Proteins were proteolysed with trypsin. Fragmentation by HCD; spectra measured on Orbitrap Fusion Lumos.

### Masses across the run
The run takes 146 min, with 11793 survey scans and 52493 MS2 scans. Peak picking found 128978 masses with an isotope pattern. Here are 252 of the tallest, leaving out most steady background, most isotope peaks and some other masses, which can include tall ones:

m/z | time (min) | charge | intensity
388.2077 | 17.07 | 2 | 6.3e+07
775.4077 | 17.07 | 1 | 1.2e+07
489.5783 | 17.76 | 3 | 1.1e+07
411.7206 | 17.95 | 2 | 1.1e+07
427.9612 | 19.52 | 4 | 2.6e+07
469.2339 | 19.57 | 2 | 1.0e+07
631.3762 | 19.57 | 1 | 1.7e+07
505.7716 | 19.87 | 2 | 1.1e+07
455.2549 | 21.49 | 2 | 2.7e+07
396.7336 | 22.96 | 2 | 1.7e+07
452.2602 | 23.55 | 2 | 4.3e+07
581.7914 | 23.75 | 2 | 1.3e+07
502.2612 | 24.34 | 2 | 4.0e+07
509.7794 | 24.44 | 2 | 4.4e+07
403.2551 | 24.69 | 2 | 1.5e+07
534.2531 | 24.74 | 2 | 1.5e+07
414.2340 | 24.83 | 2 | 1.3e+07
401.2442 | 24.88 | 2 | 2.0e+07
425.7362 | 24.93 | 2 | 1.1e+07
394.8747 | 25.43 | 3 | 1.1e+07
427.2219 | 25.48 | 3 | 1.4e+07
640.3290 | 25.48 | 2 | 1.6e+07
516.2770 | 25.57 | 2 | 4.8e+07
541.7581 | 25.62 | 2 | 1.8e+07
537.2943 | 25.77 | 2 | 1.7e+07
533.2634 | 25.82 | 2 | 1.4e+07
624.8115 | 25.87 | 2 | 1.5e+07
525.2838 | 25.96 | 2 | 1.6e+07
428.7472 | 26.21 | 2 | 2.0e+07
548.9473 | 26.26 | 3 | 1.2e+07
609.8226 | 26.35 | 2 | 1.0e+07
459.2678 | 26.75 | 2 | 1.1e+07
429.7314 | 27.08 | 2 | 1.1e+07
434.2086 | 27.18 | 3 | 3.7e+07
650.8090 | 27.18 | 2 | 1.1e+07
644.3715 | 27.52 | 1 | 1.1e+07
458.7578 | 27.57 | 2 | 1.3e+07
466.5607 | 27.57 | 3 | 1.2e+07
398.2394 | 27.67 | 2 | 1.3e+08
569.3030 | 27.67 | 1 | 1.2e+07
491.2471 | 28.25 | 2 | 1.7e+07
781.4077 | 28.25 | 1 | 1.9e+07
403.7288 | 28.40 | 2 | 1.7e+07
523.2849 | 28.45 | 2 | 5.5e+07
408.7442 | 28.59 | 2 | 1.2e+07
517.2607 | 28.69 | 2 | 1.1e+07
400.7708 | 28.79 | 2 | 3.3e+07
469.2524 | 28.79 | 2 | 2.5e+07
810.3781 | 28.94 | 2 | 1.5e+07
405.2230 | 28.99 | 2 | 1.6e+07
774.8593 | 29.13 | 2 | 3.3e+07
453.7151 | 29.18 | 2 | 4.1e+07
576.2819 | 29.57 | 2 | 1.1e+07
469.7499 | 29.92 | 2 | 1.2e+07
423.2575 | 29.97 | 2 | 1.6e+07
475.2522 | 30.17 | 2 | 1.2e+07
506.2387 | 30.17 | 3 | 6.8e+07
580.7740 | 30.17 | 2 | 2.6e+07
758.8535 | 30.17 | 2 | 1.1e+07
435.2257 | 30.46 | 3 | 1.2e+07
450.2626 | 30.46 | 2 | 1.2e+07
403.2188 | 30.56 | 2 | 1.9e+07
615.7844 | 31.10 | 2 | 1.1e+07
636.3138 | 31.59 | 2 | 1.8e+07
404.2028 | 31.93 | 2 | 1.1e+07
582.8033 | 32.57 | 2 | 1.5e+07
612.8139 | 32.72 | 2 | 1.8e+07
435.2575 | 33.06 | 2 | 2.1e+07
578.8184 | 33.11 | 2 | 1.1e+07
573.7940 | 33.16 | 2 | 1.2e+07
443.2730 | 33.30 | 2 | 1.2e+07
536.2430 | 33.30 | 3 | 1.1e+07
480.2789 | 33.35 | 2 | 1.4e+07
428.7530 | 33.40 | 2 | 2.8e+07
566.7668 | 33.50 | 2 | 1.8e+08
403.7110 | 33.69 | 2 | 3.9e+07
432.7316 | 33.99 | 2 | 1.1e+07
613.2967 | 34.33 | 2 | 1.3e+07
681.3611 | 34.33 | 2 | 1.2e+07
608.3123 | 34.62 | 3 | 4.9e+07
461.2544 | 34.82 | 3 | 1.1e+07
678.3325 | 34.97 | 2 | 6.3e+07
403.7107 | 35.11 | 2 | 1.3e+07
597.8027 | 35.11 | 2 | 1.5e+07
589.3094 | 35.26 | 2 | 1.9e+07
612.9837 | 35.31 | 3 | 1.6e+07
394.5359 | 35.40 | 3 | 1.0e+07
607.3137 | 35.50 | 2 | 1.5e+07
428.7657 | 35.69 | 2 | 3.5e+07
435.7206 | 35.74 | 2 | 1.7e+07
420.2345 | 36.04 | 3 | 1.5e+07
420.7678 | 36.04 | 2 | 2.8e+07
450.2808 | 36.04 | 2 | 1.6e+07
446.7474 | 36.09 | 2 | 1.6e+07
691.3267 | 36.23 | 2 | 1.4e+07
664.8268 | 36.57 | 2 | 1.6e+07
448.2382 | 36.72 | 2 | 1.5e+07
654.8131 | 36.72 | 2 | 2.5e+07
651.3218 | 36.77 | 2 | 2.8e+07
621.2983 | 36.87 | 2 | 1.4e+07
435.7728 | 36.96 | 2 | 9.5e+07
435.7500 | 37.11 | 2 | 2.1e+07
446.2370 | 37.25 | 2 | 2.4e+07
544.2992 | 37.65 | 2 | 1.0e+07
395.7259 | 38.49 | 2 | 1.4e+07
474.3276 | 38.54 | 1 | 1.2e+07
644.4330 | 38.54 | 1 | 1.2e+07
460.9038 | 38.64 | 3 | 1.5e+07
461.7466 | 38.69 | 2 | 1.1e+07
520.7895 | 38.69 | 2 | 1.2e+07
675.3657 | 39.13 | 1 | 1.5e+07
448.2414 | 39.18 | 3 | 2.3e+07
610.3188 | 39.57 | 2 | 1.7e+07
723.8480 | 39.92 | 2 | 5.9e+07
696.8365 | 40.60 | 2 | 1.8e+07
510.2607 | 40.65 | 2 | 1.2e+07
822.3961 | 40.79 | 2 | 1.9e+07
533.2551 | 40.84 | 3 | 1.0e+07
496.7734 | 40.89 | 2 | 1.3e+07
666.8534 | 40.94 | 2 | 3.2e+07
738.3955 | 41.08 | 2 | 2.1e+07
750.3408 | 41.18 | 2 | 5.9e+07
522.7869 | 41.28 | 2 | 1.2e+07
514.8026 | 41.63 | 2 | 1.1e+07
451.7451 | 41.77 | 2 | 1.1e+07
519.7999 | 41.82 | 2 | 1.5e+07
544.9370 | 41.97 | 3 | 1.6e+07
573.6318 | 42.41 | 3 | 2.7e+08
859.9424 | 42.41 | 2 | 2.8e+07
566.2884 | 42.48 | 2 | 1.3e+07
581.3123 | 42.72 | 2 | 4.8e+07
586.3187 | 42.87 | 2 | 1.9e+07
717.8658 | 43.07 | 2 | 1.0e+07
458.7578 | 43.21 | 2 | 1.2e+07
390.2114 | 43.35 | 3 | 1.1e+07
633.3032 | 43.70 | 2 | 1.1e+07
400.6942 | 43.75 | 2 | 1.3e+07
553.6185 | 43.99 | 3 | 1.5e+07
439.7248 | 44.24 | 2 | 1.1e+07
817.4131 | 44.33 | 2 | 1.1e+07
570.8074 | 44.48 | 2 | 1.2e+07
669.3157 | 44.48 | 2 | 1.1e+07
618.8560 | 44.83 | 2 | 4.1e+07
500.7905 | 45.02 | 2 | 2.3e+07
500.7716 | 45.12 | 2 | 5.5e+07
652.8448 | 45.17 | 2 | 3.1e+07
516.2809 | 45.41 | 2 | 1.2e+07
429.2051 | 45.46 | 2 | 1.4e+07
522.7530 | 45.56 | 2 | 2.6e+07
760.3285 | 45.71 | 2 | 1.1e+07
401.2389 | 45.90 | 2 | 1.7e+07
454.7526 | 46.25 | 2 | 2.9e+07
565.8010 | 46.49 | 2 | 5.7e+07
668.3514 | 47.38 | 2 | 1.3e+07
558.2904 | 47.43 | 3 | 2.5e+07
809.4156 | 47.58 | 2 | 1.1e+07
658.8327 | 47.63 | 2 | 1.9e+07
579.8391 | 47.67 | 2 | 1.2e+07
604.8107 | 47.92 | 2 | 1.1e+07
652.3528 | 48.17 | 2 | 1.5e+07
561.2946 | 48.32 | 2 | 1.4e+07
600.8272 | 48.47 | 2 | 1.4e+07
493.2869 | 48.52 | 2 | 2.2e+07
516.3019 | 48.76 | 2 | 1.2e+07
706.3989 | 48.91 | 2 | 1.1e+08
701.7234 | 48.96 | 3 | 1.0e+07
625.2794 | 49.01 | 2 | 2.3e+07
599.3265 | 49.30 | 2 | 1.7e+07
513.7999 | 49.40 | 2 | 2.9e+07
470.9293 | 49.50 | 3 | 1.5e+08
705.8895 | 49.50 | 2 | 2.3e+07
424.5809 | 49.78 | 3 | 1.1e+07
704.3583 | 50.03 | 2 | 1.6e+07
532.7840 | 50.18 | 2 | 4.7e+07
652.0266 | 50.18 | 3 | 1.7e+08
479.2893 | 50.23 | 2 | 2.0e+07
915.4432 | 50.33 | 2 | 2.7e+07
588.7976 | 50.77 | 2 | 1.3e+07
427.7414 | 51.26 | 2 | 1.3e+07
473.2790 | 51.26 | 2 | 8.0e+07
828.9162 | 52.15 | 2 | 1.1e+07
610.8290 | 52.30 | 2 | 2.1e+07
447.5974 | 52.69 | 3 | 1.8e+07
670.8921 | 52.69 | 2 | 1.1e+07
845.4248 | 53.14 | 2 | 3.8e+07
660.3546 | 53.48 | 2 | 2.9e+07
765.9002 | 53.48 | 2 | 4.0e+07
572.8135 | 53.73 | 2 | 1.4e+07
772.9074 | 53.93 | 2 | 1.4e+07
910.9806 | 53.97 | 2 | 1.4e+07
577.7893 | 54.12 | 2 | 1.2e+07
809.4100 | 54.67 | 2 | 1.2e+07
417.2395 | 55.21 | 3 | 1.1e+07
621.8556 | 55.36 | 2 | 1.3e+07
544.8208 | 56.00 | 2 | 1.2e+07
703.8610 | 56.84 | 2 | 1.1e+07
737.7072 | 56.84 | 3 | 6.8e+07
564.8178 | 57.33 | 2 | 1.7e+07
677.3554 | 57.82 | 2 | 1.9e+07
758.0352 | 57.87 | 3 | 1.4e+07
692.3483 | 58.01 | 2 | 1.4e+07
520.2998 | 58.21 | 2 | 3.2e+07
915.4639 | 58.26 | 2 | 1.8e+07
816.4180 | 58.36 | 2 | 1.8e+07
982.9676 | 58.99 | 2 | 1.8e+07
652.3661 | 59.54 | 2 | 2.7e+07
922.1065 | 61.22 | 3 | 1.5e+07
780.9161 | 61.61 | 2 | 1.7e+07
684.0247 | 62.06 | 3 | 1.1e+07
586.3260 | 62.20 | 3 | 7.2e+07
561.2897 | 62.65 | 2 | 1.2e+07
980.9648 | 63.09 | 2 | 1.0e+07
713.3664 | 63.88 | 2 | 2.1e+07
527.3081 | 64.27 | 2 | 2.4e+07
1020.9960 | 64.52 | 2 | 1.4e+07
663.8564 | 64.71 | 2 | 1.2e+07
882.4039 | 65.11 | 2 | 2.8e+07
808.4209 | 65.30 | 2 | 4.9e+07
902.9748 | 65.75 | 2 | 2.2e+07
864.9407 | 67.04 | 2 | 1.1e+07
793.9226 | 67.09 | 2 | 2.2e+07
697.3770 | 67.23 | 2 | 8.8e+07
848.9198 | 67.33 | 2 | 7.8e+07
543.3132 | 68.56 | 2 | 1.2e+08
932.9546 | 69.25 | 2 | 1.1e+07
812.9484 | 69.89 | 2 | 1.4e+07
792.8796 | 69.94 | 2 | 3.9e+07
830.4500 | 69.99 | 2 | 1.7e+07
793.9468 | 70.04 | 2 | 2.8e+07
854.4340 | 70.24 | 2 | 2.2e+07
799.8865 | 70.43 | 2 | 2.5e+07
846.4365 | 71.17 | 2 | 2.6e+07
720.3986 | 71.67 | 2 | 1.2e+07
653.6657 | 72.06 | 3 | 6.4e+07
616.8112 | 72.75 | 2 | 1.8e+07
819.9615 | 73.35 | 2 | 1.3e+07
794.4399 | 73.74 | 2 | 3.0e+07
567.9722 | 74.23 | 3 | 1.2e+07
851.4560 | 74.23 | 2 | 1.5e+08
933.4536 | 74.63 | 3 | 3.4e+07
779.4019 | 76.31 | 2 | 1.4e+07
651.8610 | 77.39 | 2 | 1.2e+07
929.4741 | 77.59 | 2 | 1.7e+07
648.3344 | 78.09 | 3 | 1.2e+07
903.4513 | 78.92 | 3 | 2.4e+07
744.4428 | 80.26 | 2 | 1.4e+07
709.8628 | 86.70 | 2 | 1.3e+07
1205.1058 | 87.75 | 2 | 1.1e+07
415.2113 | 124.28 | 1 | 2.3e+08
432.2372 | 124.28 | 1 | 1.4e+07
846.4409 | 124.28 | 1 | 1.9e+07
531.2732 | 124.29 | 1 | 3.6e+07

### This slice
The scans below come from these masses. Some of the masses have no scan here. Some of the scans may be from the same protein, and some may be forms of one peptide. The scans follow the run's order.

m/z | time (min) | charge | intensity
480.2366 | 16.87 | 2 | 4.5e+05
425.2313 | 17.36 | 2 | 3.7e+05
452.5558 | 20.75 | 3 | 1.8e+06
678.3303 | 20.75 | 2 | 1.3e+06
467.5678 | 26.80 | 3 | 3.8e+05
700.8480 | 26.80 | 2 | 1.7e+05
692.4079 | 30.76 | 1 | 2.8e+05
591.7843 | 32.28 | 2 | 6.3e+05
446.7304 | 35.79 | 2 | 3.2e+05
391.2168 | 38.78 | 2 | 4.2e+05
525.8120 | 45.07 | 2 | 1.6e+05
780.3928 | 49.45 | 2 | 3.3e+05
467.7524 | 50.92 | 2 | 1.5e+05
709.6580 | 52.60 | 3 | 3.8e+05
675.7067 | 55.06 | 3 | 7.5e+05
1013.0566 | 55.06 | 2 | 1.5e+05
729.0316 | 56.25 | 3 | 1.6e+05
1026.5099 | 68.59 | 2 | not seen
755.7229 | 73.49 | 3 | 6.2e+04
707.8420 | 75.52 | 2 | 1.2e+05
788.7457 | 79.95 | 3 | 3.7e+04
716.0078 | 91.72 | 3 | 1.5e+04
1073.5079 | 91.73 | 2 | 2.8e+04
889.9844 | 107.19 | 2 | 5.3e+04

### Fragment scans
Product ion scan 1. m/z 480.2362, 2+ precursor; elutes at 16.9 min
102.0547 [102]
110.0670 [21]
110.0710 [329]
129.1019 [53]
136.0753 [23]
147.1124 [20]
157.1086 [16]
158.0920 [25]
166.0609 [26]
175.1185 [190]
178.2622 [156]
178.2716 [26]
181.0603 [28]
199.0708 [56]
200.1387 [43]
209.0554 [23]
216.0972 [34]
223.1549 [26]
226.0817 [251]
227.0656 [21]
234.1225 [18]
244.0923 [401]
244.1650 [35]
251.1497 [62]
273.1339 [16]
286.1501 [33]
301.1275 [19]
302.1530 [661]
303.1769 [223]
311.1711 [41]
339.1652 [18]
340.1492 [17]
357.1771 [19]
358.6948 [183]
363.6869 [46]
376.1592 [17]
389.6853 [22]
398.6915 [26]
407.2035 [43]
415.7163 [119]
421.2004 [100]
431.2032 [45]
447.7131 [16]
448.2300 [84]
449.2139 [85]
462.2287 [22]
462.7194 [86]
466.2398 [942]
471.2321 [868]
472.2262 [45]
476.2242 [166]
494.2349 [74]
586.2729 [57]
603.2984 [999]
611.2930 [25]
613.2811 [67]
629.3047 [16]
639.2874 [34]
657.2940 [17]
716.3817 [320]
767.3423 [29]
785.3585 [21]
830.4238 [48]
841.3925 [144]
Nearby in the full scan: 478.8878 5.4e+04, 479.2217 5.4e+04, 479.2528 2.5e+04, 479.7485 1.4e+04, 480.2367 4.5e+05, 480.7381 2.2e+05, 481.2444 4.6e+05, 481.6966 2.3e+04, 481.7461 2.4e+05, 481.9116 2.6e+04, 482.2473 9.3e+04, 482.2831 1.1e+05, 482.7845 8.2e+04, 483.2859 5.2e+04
Assigned peaks:
- y_4, 603.2984
- y_3, 466.2398
- precursor-H2O^2+, 471.2321
- y_4^2+, 302.1530
- b_2, 244.0923
- imm H, 110.0710
- y_5, 716.3817
- b_2-H2O, 226.0817
- y_2, 303.1769
- y_1, 175.1185
- y_5^2+, 358.6948
- b_4-H2O, 476.2242
- y_6^2+, 415.7163
- a_1, 102.0547
- y_3-NH3, 449.2139
- y_3-H2O, 448.2300
- b_4, 494.2349
- int IH, 251.1497
- y_4-NH3, 586.2729
- y_6, 830.4238
- y_6-NH3^2+, 407.2035
- b_5-H2O, 639.2874
- a_2, 216.0972
- y_2-NH3, 286.1501
- b_6-H2O, 767.3423
- int IH-CO, 223.1549
- y_1-NH3, 158.0920
- imm Y, 136.0753
- b_2-NH3, 227.0656
- b_6, 785.3585
- b_3, 357.1771
- int HY, 301.1275
- b_3-H2O, 339.1652
- b_5, 657.2940
- b_3-NH3, 340.1492
- int HY-CO, 273.1339
- y_1-H2O, 157.1086
- a_5, 629.3047
What it could be:
- ENIHYQR	0.99

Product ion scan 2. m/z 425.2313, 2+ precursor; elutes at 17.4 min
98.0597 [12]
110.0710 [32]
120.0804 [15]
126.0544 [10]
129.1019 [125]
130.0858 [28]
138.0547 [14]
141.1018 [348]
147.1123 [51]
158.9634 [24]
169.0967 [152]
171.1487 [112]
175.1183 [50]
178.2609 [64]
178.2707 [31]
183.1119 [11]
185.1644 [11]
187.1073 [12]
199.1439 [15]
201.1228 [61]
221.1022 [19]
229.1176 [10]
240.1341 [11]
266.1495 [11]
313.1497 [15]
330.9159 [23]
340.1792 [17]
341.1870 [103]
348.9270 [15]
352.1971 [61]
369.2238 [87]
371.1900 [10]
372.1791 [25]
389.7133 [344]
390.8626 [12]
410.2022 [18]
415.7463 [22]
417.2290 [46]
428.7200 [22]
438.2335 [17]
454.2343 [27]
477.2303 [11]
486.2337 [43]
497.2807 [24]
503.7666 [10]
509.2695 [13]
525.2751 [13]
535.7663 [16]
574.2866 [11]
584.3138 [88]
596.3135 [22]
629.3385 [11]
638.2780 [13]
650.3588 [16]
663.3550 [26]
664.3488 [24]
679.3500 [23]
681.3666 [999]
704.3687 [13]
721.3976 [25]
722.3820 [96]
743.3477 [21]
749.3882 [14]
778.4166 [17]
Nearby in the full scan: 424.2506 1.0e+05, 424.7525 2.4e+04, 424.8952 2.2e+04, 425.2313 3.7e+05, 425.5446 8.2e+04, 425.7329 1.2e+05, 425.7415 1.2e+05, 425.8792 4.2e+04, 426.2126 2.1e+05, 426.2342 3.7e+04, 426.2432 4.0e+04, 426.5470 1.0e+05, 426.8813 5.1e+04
Assigned peaks:
- y_6, 681.3666
- a_2, 141.1018
- y_7^2+, 389.7133
- b_2, 169.0967
- y_6^2+, 341.1870
- y_5, 584.3138
- y_3, 369.2238
- y_3-NH3, 352.1971
- y_1, 175.1183
- y_6-H2O, 663.3550
- y_4, 497.2807
- int PPSQ, 410.2022
- y_7, 778.4166
- int PSQ, 313.1497
- b_3, 266.1495
What it could be:
- APPSQPPR	0.99

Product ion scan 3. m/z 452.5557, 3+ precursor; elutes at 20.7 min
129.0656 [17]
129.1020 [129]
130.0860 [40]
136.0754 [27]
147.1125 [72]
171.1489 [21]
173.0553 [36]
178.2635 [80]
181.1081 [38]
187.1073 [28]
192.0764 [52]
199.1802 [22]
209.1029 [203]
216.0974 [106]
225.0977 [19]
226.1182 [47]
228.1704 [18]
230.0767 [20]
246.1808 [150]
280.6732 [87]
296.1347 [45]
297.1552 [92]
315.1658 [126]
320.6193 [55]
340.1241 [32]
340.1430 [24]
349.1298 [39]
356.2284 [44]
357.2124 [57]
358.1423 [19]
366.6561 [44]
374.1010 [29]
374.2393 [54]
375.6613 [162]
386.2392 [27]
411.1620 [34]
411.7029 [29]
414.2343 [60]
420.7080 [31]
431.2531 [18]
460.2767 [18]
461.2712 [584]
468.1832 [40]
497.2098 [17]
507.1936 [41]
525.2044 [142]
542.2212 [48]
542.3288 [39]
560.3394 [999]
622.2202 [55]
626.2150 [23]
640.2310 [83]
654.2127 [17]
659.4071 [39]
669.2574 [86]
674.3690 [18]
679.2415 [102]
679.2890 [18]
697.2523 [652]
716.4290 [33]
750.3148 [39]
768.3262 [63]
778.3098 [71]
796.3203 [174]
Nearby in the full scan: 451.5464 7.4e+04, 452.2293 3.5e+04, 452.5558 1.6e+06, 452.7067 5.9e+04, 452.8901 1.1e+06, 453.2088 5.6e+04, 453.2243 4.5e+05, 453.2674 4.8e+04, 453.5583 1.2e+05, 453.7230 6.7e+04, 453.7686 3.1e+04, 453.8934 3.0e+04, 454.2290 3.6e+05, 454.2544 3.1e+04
Assigned peaks:
- y_5, 560.3394
- b_8, 697.2523
- y_4, 461.2712
- b_2, 209.1029
- b_9, 796.3203
- y_2, 246.1808
- b_6, 525.2044
- y_1-H2O, 129.1020
- int VSQ, 315.1658
- int SQ, 216.0974
- b_8-H2O, 679.2415
- int VSQ-H2O, 297.1552
- y_5^2+, 280.6732
- a_8, 669.2574
- b_7, 640.2310
- y_1, 147.1125
- b_9-H2O, 778.3098
- a_9, 768.3262
- int VVSQ, 414.2343
- y_3-NH3, 357.2124
- b_7^2+, 320.6193
- b_7-H2O, 622.2202
- y_3, 374.2393
- b_3, 296.1347
- y_3-H2O, 356.2284
- b_6-H2O, 507.1936
- y_1-NH3, 130.0860
- b_5, 468.1832
- y_6, 659.4071
- b_8^2+, 349.1298
- y_5-H2O, 542.3288
- a_2, 181.1081
- int DG, 173.0553
- b_4, 411.1620
- y_7, 716.4290
- b_8-H2O^2+, 340.1241
- int VS, 187.1073
- int DGG, 230.0767
- int HS, 225.0977
- y_2-H2O, 228.1704
- a_6, 497.2098
What it could be:
- AHSDGGDGVVSQVK	0.99

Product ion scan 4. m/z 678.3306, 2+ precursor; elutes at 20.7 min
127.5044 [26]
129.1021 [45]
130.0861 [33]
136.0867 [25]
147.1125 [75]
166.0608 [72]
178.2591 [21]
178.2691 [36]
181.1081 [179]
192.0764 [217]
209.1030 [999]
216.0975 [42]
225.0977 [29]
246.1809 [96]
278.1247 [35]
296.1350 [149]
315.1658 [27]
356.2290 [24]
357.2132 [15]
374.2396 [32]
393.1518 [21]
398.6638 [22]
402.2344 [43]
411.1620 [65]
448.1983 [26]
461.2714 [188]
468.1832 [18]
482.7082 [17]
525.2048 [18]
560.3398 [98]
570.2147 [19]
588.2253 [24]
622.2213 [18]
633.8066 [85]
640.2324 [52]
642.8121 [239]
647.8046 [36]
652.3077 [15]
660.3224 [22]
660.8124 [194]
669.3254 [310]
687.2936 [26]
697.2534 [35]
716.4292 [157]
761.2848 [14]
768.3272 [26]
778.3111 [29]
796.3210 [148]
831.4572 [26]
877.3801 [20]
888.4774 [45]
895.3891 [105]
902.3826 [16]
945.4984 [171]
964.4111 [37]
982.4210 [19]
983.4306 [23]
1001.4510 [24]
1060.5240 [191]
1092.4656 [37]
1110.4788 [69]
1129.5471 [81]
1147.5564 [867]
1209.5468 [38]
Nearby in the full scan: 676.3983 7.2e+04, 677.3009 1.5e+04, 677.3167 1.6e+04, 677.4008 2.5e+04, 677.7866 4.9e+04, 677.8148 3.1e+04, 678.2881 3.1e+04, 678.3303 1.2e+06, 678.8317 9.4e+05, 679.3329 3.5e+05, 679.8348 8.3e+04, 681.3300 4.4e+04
The same neutral mass as scan 3, in a different charge state and at about the same time. Recurring here: scan 3's b_8, b_9, y_1, y_2, y_3, y_4, y_5 and y_7.
Assigned peaks:
- b_2, 209.1030
- y_12, 1147.5564
- precursor-H2O^2+, 669.3254
- y_13^2+, 642.8121
- y_11, 1060.5240
- y_4, 461.2714
- a_2, 181.1081
- y_10, 945.4984
- y_7, 716.4292
- b_3, 296.1350
- b_9, 796.3210
- b_10, 895.3891
- y_5, 560.3398
- y_2, 246.1809
- y_13-H2O^2+, 633.8066
- y_12-H2O, 1129.5471
- y_1, 147.1125
- b_12, 1110.4788
- b_4, 411.1620
- b_7, 640.2324
- y_9, 888.4774
- y_1-H2O, 129.1021
- int SQ, 216.0975
- b_13, 1209.5468
- b_12-H2O, 1092.4656
- b_11-H2O, 964.4111
- b_8, 697.2534
- b_3-H2O, 278.1247
- y_1-NH3, 130.0861
- y_3, 374.2396
- int HS, 225.0977
- b_9-H2O, 778.3111
- int VSQ, 315.1658
- y_8, 831.4572
- a_9, 768.3272
- b_10^2+, 448.1983
- y_3-H2O, 356.2290
- b_11 isotope, 983.4306
- b_9^2+, 398.6638
- b_4-H2O, 393.1518
- b_10-H2O, 877.3801
- b_11, 982.4210
- b_5, 468.1832
- b_6, 525.2048
- b_7-H2O, 622.2213
- b_11-H2O^2+, 482.7082
- y_3-NH3, 357.2132
What it could be:
- AHSDGGDGVVSQVK	0.99

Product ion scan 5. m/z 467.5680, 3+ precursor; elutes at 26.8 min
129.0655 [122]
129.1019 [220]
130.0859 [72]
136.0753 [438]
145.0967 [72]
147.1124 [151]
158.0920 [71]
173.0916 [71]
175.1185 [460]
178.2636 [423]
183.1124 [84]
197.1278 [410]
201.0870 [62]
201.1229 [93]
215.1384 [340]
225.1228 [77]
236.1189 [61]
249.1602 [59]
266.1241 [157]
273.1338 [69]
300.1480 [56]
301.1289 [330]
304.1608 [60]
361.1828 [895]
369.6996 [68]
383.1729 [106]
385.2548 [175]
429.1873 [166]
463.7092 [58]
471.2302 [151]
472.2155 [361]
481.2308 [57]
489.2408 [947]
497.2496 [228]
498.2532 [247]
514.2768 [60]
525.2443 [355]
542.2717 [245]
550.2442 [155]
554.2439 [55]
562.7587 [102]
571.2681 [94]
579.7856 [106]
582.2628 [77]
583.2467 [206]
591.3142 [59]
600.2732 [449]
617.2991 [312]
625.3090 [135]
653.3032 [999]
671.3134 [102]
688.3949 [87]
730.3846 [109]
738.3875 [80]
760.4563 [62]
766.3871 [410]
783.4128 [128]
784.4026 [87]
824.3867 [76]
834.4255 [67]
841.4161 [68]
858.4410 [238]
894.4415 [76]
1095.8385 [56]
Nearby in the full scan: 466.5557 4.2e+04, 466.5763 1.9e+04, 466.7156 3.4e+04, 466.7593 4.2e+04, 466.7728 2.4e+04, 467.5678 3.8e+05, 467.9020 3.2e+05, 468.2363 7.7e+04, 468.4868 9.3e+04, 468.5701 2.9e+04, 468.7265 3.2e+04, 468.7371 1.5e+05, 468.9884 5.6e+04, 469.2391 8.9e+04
Assigned peaks:
- b_5-H2O, 653.3032
- y_4, 489.2408
- y_3, 361.1828
- y_1, 175.1185
- y_5-NH3, 600.2732
- imm Y, 136.0753
- b_6-H2O, 766.3871
- y_4-NH3, 472.2155
- b_4-H2O, 525.2443
- a_2, 215.1384
- int YH, 301.1289
- y_5, 617.2991
- y_8^2+, 498.2532
- int LYHQ, 542.2717
- y_7, 858.4410
- int YHQ, 429.1873
- int HQ, 266.1241
- y_4-H2O, 471.2302
- y_6, 730.3846
- y_9^2+, 579.7856
- b_5, 671.3134
- y_9-NH3^2+, 571.2681
- b_6, 784.4026
- b_2-H2O, 225.1228
- b_7-H2O, 894.4415
- y_1-NH3, 158.0920
- int YH-CO, 273.1338
- y_7-NH3, 841.4161
- y_4-H2O^2+, 236.1189
- y_2, 304.1608
- y_5-H2O^2+, 300.1480
What it could be:
- ELYHQLQQGER	0.99

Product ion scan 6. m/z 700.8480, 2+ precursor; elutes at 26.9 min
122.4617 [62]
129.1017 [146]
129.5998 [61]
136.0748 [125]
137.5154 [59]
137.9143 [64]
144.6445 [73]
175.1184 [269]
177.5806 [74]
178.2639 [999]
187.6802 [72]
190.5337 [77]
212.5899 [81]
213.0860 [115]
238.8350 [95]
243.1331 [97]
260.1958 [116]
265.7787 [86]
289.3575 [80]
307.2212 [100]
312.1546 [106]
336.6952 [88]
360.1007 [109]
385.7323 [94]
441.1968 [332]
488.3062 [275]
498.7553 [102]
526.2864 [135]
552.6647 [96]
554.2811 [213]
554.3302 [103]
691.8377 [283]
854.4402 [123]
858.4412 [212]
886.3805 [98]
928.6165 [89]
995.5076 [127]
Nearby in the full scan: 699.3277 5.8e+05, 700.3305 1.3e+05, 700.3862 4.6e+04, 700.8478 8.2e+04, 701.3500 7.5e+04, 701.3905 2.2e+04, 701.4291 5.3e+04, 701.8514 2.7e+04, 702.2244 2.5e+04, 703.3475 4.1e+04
Assigned peaks:
- precursor-H2O^2+, 691.8377
- y_1, 175.1184
- y_7, 858.4412
- y_8, 995.5076
- imm Y, 136.0748
- b_2, 243.1331
What it could be:
- ELYHQLQQGER	0.90

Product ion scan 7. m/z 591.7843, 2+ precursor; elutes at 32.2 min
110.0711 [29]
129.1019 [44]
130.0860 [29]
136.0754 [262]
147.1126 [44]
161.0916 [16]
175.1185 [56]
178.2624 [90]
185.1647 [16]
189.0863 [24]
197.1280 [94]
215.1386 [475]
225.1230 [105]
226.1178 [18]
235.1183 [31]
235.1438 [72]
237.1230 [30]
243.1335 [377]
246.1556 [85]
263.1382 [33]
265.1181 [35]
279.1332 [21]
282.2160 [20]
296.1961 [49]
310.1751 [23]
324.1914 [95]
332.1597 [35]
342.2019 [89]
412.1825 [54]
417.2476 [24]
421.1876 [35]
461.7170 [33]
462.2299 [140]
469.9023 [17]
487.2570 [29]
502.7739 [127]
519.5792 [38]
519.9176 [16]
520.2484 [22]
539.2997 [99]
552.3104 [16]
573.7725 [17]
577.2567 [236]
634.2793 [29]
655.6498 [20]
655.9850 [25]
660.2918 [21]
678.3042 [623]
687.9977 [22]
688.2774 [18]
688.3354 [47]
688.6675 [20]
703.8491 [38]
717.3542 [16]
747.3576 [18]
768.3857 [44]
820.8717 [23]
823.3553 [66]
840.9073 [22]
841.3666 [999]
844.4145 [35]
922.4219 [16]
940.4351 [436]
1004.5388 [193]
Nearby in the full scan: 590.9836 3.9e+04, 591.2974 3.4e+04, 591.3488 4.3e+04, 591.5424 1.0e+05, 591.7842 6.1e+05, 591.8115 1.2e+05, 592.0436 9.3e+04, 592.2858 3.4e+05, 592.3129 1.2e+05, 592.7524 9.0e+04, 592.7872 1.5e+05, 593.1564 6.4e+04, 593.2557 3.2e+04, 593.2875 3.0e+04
Assigned peaks:
- y_7, 841.3666
- y_6, 678.3042
- a_2, 215.1386
- y_8, 940.4351
- b_2, 243.1335
- imm Y, 136.0754
- y_5, 577.2567
- y_4, 462.2299
- b_2-H2O, 225.1230
- b_3-H2O, 324.1914
- b_3, 342.2019
- y_2, 246.1556
- int VY-CO, 235.1438
- y_7-H2O, 823.3553
- y_1, 175.1185
- y_7-H2O^2+, 412.1825
- y_7^2+, 421.1876
- int YT, 265.1181
- int VY, 263.1382
- y_8-H2O^2+, 461.7170
- int YT-CO, 237.1230
- b_4-H2O, 487.2570
- y_6-H2O, 660.2918
- y_8-H2O, 922.4219
What it could be:
- ELVYTDSEAR	0.99

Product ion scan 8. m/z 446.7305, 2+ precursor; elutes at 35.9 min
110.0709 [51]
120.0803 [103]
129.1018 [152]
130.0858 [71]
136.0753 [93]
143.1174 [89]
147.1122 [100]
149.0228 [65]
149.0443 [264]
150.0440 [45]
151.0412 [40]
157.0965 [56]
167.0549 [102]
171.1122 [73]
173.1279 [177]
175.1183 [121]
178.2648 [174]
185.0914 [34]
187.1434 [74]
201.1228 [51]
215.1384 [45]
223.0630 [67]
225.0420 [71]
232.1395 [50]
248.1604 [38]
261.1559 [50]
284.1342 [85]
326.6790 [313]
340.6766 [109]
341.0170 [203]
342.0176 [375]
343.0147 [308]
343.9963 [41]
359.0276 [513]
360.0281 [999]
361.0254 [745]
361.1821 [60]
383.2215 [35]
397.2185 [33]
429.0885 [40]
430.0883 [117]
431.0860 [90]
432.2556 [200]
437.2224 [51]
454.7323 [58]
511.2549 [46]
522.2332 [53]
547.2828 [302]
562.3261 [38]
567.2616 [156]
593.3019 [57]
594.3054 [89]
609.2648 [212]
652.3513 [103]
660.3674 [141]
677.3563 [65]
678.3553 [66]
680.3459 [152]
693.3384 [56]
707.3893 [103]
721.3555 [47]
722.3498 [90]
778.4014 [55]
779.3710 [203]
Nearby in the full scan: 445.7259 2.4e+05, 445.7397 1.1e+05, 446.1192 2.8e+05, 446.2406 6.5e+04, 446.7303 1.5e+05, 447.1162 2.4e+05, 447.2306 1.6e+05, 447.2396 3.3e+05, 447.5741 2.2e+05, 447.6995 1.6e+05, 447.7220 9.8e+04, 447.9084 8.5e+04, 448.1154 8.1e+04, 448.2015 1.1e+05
Assigned peaks:
- y_5, 609.2648
- y_7, 779.3710
- y_1, 175.1183
- y_6, 722.3498
- a_2, 143.1174
- b_2, 171.1122
- y_4, 522.2332
What it could be:
- LGLSEMSR	0.90

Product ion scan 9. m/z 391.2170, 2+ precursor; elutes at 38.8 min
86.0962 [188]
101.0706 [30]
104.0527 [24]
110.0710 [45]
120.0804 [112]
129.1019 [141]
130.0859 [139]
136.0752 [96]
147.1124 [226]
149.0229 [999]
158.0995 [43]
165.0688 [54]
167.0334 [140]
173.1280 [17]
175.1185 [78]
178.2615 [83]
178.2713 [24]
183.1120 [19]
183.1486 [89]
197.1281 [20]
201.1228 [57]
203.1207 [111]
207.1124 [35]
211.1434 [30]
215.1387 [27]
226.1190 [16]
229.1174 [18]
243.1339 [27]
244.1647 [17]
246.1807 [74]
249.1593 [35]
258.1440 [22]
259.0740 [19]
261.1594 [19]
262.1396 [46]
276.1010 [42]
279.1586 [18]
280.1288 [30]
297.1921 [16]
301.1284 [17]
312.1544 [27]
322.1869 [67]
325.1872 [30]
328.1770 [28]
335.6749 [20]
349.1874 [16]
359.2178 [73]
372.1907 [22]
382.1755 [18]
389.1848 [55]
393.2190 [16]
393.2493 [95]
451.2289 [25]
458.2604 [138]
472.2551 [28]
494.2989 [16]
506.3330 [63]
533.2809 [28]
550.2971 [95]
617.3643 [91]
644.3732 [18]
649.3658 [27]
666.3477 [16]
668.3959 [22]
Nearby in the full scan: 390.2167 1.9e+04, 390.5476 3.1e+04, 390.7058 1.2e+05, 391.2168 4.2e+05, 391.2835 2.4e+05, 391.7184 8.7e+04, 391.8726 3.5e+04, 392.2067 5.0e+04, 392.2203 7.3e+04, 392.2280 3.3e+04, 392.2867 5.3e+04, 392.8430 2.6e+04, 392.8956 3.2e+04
Assigned peaks:
- y_1, 147.1124
- imm L/I, 86.0962
- y_1-H2O, 129.1019
- y_1-NH3, 130.0859
- imm F, 120.0804
- y_3, 393.2493
- y_2, 246.1807
- b_4, 389.1848
- imm M, 104.0527
- b_3, 258.1440
What it could be:
- SGLMFVK	0.95

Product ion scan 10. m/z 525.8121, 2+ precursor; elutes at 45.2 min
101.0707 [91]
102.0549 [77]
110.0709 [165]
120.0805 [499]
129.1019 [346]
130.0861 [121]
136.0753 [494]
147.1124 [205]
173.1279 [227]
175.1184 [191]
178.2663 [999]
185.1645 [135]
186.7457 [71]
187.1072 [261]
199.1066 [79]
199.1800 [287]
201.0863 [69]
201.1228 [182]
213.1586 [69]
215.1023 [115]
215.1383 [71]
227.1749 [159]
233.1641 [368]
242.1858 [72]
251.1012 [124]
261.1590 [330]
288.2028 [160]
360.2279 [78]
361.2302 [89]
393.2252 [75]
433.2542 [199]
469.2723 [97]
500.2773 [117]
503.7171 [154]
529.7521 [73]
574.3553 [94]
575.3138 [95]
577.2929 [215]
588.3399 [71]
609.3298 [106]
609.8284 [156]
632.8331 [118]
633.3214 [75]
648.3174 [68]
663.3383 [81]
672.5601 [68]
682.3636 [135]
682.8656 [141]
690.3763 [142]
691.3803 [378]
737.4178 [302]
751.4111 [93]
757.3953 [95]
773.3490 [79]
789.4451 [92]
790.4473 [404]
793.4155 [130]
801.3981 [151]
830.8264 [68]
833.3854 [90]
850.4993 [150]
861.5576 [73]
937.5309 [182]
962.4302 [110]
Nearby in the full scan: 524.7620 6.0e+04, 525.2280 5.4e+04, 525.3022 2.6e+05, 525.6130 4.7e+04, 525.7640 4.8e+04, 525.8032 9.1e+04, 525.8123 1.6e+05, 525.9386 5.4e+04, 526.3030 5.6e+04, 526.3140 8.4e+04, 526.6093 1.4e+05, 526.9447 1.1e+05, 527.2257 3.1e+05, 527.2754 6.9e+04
Assigned peaks:
- imm Y, 136.0753
- y_1-H2O, 129.1019
- y_6, 737.4178
- a_2, 173.1279
- y_1, 147.1124
- y_8, 937.5309
- b_2, 201.1228
- y_7, 850.4993
- y_1-NH3, 130.0861
- y_8^2+, 469.2723
- y_5, 574.3553
- b_6, 663.3383
What it could be:
- LSIYDALKK	0.99
Probable second peptide in the scan: FLVIGSAGTGK [z=2] - b_2 261.1590, b_3 360.2279, y_7 577.2929, y_8 690.3763, y_9 789.4451

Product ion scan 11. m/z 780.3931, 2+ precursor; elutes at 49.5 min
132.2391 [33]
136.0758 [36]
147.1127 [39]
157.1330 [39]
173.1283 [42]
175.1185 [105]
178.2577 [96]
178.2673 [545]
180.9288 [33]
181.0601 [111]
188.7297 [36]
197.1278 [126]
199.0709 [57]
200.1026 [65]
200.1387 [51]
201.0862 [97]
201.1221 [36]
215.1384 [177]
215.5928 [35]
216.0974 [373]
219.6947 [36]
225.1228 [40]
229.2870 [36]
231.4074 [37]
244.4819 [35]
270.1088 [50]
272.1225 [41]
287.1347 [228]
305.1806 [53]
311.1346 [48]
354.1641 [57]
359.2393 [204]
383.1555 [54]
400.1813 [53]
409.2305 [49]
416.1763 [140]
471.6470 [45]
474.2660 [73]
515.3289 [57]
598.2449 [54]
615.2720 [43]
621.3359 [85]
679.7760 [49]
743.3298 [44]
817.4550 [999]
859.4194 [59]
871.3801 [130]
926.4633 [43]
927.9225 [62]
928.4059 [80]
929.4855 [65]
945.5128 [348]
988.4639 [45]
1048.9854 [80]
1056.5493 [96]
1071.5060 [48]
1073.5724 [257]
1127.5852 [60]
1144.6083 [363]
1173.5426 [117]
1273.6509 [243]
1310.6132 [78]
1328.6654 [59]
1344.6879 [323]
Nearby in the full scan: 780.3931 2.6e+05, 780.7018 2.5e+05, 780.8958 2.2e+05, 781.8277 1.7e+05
Assigned peaks:
- y_7, 817.4550
- b_2, 216.0974
- y_10, 1144.6083
- y_8, 945.5128
- y_12, 1344.6879
- y_9, 1073.5724
- y_11, 1273.6509
- b_3, 287.1347
- y_3, 359.2393
- b_4, 416.1763
- int PV, 197.1278
- y_1, 175.1185
- int AE, 201.0862
- y_9-NH3, 1056.5493
- y_5, 621.3359
- y_4, 474.2660
- int QA, 200.1026
- y_10-NH3, 1127.5852
- b_2-NH3, 199.0709
- b_6-NH3, 598.2449
- int QAEA, 400.1813
- b_3-NH3, 270.1088
- y_7^2+, 409.2305
- b_7, 743.3298
- b_6, 615.2720
- int AEA, 272.1225
What it could be:
- SQAEAQQPVFDALR	0.99

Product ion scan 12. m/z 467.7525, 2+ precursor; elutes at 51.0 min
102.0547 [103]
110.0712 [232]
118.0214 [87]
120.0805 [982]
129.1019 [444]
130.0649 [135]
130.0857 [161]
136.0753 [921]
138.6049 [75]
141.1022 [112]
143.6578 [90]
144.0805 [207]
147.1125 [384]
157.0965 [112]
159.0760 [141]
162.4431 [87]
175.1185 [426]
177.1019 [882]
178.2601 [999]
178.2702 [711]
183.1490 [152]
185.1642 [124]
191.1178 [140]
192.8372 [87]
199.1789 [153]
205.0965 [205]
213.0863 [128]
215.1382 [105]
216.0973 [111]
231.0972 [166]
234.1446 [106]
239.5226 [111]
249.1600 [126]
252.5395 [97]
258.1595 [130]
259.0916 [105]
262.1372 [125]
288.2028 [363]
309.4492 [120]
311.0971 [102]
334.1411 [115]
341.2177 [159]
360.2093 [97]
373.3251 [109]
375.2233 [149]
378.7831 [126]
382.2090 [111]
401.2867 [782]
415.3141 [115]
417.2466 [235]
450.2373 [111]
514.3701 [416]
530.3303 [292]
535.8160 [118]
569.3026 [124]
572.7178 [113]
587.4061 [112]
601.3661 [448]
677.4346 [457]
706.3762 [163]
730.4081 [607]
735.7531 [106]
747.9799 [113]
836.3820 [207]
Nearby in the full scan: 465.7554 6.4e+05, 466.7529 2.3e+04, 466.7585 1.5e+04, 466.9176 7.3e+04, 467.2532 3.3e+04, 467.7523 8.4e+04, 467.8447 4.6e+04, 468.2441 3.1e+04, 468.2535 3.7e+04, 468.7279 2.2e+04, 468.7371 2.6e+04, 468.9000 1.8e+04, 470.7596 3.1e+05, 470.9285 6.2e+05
Assigned peaks:
- imm F, 120.0805
- a_2, 177.1019
- y_6, 730.4081
- y_5, 601.3661
- y_1, 175.1185
- y_4, 530.3303
- y_3, 417.2466
- b_2, 205.0965
- b_3, 334.1411
- imm E, 102.0547
What it could be:
- GFEALIER	0.99

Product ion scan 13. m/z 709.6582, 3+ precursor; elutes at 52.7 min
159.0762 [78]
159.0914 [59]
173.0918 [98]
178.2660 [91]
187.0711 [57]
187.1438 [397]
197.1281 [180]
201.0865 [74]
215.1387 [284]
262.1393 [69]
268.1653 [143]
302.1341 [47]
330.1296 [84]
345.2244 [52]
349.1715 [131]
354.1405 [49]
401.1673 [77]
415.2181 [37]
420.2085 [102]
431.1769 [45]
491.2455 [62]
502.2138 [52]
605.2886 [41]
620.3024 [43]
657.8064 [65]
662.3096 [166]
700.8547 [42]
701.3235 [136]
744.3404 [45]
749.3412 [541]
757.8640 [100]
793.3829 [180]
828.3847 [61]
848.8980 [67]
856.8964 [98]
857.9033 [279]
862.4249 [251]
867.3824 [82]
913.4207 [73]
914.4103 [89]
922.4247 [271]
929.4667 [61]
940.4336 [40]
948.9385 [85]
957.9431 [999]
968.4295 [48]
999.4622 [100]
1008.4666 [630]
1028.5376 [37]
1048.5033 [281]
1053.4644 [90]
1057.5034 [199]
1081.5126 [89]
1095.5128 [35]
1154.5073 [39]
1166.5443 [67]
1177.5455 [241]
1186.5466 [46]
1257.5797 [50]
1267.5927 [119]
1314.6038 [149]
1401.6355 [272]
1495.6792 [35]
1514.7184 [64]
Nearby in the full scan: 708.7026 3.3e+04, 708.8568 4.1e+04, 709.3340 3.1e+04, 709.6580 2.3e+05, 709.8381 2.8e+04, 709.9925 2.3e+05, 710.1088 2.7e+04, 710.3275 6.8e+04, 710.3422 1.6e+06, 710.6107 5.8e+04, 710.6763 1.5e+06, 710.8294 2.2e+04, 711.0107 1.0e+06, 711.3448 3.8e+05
Assigned peaks:
- y_9, 1057.5034
- y_16^2+, 856.8964
- y_17^2+, 914.4103
- a_2, 159.0762
- y_15^2+, 828.3847
- b_2, 187.0711
- y_3, 345.2244
- y_11, 1257.5797
- y_10, 1186.5466
- y_13^2+, 744.3404
What it could be:
- DALDGPATEAEPEHSFDGLR	0.90
Probable second peptide in the scan: ITAEEAISHEWISGNAASDK [z=3] - b_2 215.1387, y_2 262.1393, y_3 349.1715, b_4 415.2181, y_4 420.2085, y_5 491.2455, y_6 605.2886, y_7 662.3096, y_8 749.3412, y_9 862.4249, y_10 1048.5033, b_10 1081.5126, y_11 1177.5455, b_11 1267.5927, y_12 1314.6038, y_13 1401.6355, y_14 1514.7184

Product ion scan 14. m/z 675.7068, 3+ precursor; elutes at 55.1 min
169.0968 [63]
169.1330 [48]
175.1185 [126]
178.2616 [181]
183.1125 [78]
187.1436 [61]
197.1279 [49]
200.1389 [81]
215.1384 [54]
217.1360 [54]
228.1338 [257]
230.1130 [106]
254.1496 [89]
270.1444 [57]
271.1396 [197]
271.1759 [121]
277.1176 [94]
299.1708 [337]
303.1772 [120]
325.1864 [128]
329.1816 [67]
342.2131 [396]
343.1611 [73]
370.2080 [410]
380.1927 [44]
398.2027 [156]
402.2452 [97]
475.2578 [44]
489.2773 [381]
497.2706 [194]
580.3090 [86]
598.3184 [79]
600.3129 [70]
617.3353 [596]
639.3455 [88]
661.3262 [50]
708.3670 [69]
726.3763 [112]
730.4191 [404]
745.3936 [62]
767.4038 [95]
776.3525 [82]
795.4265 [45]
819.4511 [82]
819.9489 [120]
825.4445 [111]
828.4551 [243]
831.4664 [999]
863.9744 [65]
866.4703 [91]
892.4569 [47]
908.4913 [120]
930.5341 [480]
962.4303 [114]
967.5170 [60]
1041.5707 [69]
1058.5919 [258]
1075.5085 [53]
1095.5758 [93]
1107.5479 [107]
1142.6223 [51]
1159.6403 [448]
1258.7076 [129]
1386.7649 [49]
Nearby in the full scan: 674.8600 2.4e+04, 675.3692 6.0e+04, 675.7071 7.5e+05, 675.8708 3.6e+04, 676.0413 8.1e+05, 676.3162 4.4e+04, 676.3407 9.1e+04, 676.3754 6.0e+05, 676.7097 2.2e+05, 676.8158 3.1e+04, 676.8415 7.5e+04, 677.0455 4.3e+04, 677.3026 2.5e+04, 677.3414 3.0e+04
Assigned peaks:
- y_7, 831.4664
- y_5, 617.3353
- y_8, 930.5341
- y_10, 1159.6403
- b_5, 370.2080
- y_6, 730.4191
- a_5, 342.2131
- y_4, 489.2773
- b_4, 299.1708
- y_9, 1058.5919
- b_3, 228.1338
- y_15^2+, 828.4551
- int PATQV, 497.2706
- int PATQ, 398.2027
- y_11, 1258.7076
- y_1, 175.1185
- a_4, 271.1759
- y_2, 303.1772
- y_15-NH3^2+, 819.9489
- int TQ, 230.1130
- y_3, 402.2452
- b_9, 767.4038
- b_12, 1095.5758
- b_10, 866.4703
- b_8, 639.3455
- y_15-H2O^2+, 819.4511
- a_3, 200.1389
- int PATQVT, 598.3184
- y_5-NH3, 600.3129
- y_9-NH3, 1041.5707
- int TQV, 329.1816
- y_16^2+, 863.9744
- int AP, 169.0968
- int TL-CO, 187.1436
- b_11, 967.5170
- int PAT, 270.1444
- int TL, 215.1384
- y_10-NH3, 1142.6223
- int TL-H2O, 197.1279
- y_12, 1386.7649
What it could be:
- AGVAAPATQVTQVTLQSVQR	0.99
Probable second peptide in the scan: FEIWDTAGQER [z=2] - b_2 277.1176, y_6 661.3262, y_7 776.3525, y_8 962.4303, y_9 1075.5085

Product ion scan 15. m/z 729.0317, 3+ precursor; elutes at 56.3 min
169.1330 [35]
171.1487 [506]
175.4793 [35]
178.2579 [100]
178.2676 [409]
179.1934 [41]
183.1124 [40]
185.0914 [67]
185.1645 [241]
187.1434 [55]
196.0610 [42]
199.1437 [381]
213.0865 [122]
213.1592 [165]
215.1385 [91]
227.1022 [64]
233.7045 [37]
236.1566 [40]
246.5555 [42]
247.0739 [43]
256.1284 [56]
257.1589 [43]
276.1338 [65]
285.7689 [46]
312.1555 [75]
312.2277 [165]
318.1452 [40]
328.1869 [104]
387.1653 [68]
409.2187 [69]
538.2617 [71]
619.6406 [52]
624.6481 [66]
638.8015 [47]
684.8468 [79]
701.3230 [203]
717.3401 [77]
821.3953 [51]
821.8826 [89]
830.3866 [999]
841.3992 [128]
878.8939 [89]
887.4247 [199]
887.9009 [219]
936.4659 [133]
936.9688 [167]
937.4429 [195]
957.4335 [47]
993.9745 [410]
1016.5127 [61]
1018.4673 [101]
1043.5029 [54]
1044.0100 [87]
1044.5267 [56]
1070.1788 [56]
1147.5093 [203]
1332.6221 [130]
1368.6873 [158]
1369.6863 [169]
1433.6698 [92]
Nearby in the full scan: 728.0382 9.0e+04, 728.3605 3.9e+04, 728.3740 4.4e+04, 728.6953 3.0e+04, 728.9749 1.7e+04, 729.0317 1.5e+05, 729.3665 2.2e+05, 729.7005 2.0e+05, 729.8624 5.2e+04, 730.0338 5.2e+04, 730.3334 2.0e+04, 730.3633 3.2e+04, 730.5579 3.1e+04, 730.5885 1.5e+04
Assigned peaks:
- y_14^2+, 830.3866
- a_2, 171.1487
- y_17^2+, 993.9745
- b_2, 199.1437
- int VI-CO, 185.1645
- y_15^2+, 887.9009
- y_9, 1147.5093
- y_5, 701.3230
- y_7, 887.4247
- y_16^2+, 937.4429
- int VI, 213.1592
- b_3, 312.2277
- y_11, 1332.6221
- int DP, 213.0865
- int IVD, 328.1869
- y_8, 1018.4673
- y_12, 1433.6698
- y_15-H2O^2+, 878.8939
- y_18^2+ isotope, 1044.0100
- y_12^2+, 717.3401
- int VDP, 312.1555
- y_4, 538.2617
- y_3, 409.2187
- int DP-CO, 185.0914
- int PE, 227.1022
- y_18^2+, 1043.5029
- int MSV, 318.1452
What it could be:
- VVIVDPETGKEMSVYEAYR	0.99

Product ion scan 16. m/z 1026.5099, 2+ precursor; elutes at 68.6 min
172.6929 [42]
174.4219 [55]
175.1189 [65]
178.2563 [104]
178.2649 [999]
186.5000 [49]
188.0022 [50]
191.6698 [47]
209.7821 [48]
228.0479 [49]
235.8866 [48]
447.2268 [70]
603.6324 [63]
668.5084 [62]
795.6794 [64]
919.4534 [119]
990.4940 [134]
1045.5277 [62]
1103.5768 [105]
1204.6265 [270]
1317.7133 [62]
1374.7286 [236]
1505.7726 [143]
Assigned peaks:
- y_12, 1204.6265
- y_14, 1374.7286
- y_15, 1505.7726
- y_10, 990.4940
- y_9, 919.4534
- y_11, 1103.5768
- y_4, 447.2268
- y_1, 175.1189
- y_13, 1317.7133
What it could be:
- LGNDFMGITLASSQAVSNAR	0.90

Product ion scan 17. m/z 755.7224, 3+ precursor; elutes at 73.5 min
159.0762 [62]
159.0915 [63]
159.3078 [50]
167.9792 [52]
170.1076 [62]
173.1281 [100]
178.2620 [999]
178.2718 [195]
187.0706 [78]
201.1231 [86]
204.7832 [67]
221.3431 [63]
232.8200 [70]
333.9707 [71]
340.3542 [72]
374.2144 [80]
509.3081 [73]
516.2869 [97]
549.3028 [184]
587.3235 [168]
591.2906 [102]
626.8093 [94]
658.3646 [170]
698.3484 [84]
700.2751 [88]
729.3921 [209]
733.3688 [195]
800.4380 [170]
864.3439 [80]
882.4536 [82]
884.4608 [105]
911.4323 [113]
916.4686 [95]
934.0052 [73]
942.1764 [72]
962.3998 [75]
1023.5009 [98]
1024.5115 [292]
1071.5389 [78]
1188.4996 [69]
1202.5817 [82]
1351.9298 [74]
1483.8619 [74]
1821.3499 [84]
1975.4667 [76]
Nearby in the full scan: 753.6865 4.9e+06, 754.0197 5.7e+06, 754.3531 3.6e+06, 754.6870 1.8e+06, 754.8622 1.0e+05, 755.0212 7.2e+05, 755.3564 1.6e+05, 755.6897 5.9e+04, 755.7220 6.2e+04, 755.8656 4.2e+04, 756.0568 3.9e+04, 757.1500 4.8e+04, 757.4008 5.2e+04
Assigned peaks:
- y_9, 729.3921
- y_8, 658.3646
- y_10, 800.4380
- y_7, 587.3235
- y_6, 516.2869
- y_4, 374.2144
- b_6, 509.3081
What it could be:
- GLGPLAEATAAGDGAAAAAAAAAAGAAR	0.90

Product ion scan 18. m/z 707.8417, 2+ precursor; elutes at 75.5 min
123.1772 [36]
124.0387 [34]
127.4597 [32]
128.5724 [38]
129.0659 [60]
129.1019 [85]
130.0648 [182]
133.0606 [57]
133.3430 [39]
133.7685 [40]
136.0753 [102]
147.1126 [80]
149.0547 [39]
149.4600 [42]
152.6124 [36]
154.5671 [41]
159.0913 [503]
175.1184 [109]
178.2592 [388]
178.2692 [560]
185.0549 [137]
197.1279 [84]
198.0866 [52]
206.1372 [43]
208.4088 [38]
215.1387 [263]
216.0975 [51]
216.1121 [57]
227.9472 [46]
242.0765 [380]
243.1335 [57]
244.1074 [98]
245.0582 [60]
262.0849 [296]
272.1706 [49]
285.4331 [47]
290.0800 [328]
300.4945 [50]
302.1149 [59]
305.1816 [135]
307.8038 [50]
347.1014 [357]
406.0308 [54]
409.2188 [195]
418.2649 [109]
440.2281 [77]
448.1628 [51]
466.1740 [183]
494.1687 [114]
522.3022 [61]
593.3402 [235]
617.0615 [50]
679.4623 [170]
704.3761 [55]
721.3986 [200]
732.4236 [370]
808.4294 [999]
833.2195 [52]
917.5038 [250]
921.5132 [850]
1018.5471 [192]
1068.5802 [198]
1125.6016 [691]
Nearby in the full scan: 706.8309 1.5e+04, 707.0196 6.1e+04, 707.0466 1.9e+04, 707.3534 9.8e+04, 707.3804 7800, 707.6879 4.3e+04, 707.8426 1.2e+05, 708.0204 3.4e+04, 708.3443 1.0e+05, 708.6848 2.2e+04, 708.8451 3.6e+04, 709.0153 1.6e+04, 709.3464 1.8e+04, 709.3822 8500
Assigned peaks: no assignments
What it could be: unknown

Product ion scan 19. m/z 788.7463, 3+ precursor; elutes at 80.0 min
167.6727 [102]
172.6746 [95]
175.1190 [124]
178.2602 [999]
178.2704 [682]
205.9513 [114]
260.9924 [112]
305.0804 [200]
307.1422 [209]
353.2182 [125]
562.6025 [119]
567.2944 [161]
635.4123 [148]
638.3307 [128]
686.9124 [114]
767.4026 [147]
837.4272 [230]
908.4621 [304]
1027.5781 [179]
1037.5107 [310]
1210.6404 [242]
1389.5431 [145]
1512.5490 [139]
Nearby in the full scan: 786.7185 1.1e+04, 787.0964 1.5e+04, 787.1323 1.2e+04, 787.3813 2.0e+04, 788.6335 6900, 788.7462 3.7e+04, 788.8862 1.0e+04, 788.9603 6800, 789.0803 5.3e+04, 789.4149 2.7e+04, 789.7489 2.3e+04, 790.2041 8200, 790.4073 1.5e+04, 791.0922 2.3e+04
Assigned peaks:
- y_9, 1037.5107
- y_8, 908.4621
- b_12-H2O, 1210.6404
- y_7, 837.4272
- y_2, 307.1422
- b_9, 1027.5781
- y_4, 567.2944
- b_6, 635.4123
- y_5, 638.3307
What it could be:
- TPIPILTYQGGSVEAAQAFLC(+57.02)K	0.90

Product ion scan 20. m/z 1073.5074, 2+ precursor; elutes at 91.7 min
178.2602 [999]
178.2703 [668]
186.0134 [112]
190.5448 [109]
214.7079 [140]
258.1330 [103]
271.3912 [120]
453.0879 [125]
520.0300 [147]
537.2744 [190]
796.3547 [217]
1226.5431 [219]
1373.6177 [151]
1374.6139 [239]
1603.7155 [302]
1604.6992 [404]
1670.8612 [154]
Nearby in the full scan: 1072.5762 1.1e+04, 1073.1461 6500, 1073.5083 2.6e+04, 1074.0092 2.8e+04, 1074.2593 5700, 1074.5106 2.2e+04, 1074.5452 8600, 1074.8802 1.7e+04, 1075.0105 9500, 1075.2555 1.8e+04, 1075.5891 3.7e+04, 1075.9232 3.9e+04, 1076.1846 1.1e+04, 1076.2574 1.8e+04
Assigned peaks:
- y_15, 1603.7155
- y_13 isotope, 1374.6139
- y_12, 1226.5431
- y_8, 796.3547
- y_5, 537.2744
- y_13, 1373.6177
What it could be:
- AGTLSITEFADMLSGN(+0.98)ASGFR	0.90

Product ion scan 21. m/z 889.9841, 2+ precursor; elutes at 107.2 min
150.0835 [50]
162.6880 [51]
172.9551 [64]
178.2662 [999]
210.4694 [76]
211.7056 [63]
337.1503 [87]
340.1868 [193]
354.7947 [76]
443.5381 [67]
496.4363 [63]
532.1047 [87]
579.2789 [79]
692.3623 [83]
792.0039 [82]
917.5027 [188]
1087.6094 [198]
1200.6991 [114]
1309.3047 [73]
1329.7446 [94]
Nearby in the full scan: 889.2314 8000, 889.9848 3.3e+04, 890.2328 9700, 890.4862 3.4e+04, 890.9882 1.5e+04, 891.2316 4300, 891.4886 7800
Assigned peaks:
- y_10, 1087.6094
- int PLE, 340.1868
- y_8, 917.5027
- y_11, 1200.6991
- y_12, 1329.7446
- b_3, 337.1503
- b_6, 692.3623
- b_5, 579.2789
What it could be:
- (-17.03)-QQPLELAVQEVSSVLR	0.90

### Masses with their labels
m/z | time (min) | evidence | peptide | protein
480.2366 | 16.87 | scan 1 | ENIHYQR | CNTN1
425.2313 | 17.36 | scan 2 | APPSQPPR | CNTN1
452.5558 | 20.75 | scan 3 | AHSDGGDGVVSQVK | CNTN1
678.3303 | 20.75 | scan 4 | AHSDGGDGVVSQVK | CNTN1
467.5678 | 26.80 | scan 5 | ELYHQLQQGER | PLEC
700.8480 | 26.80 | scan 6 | ELYHQLQQGER | PLEC
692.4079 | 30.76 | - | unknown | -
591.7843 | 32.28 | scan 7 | ELVYTDSEAR | PLEC
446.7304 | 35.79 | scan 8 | LGLSEMSR | CALB2
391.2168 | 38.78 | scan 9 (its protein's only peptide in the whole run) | SGLMFVK | Ribonuclease H2 subunit B (A0A8I5NQV3) (rests on one peptide)
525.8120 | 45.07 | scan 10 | LSIYDALKK | PLEC
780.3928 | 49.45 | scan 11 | SQAEAQQPVFDALR | PLEC
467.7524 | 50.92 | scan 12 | GFEALIER | MTMR9
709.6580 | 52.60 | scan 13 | DALDGPATEAEPEHSFDGLR | PLEC
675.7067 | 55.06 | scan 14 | AGVAAPATQVTQVTLQSVQR | PLEC
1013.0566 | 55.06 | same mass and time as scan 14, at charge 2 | AGVAAPATQVTQVTLQSVQR | PLEC
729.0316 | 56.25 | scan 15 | VVIVDPETGKEMSVYEAYR | PLEC
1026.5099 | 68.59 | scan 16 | LGNDFMGITLASSQAVSNAR | GLOD4
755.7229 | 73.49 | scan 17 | GLGPLAEATAAGDGAAAAAAAAAAGAAR | STRN
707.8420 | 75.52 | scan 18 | unknown | -
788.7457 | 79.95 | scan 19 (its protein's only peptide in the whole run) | TPIPILTYQGGSVEAAQAFLC(+57.02)K | DGLUCY (rests on one peptide)
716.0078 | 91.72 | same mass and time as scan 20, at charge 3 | AGTLSITEFADMLSGN(+0.98)ASGFR | PLEC
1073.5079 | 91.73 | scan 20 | AGTLSITEFADMLSGN(+0.98)ASGFR | PLEC
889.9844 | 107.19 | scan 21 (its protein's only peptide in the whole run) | (-17.03)-QQPLELAVQEVSSVLR | C2CD2 (rests on one peptide)

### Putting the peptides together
- Scans 1, 2, 3 and 4: 3 peptides of Contactin-1 (CNTN1, A0A096MQ08, Papio anubis). These scans cover residues 586-592, 937-944 and 1012-1025 of its 1069 residues.
- Scans 5, 6, 7, 10, 11, 13, 14, 15 and 20: 8 peptides of Plectin (PLEC, A0A8I5N612, Papio anubis). These scans cover residues 569-588, 1256-1269, 2750-2769, 3012-3021, 3114-3124, 3157-3165, 4260-4278 and 4343-4363 of its 4666 residues.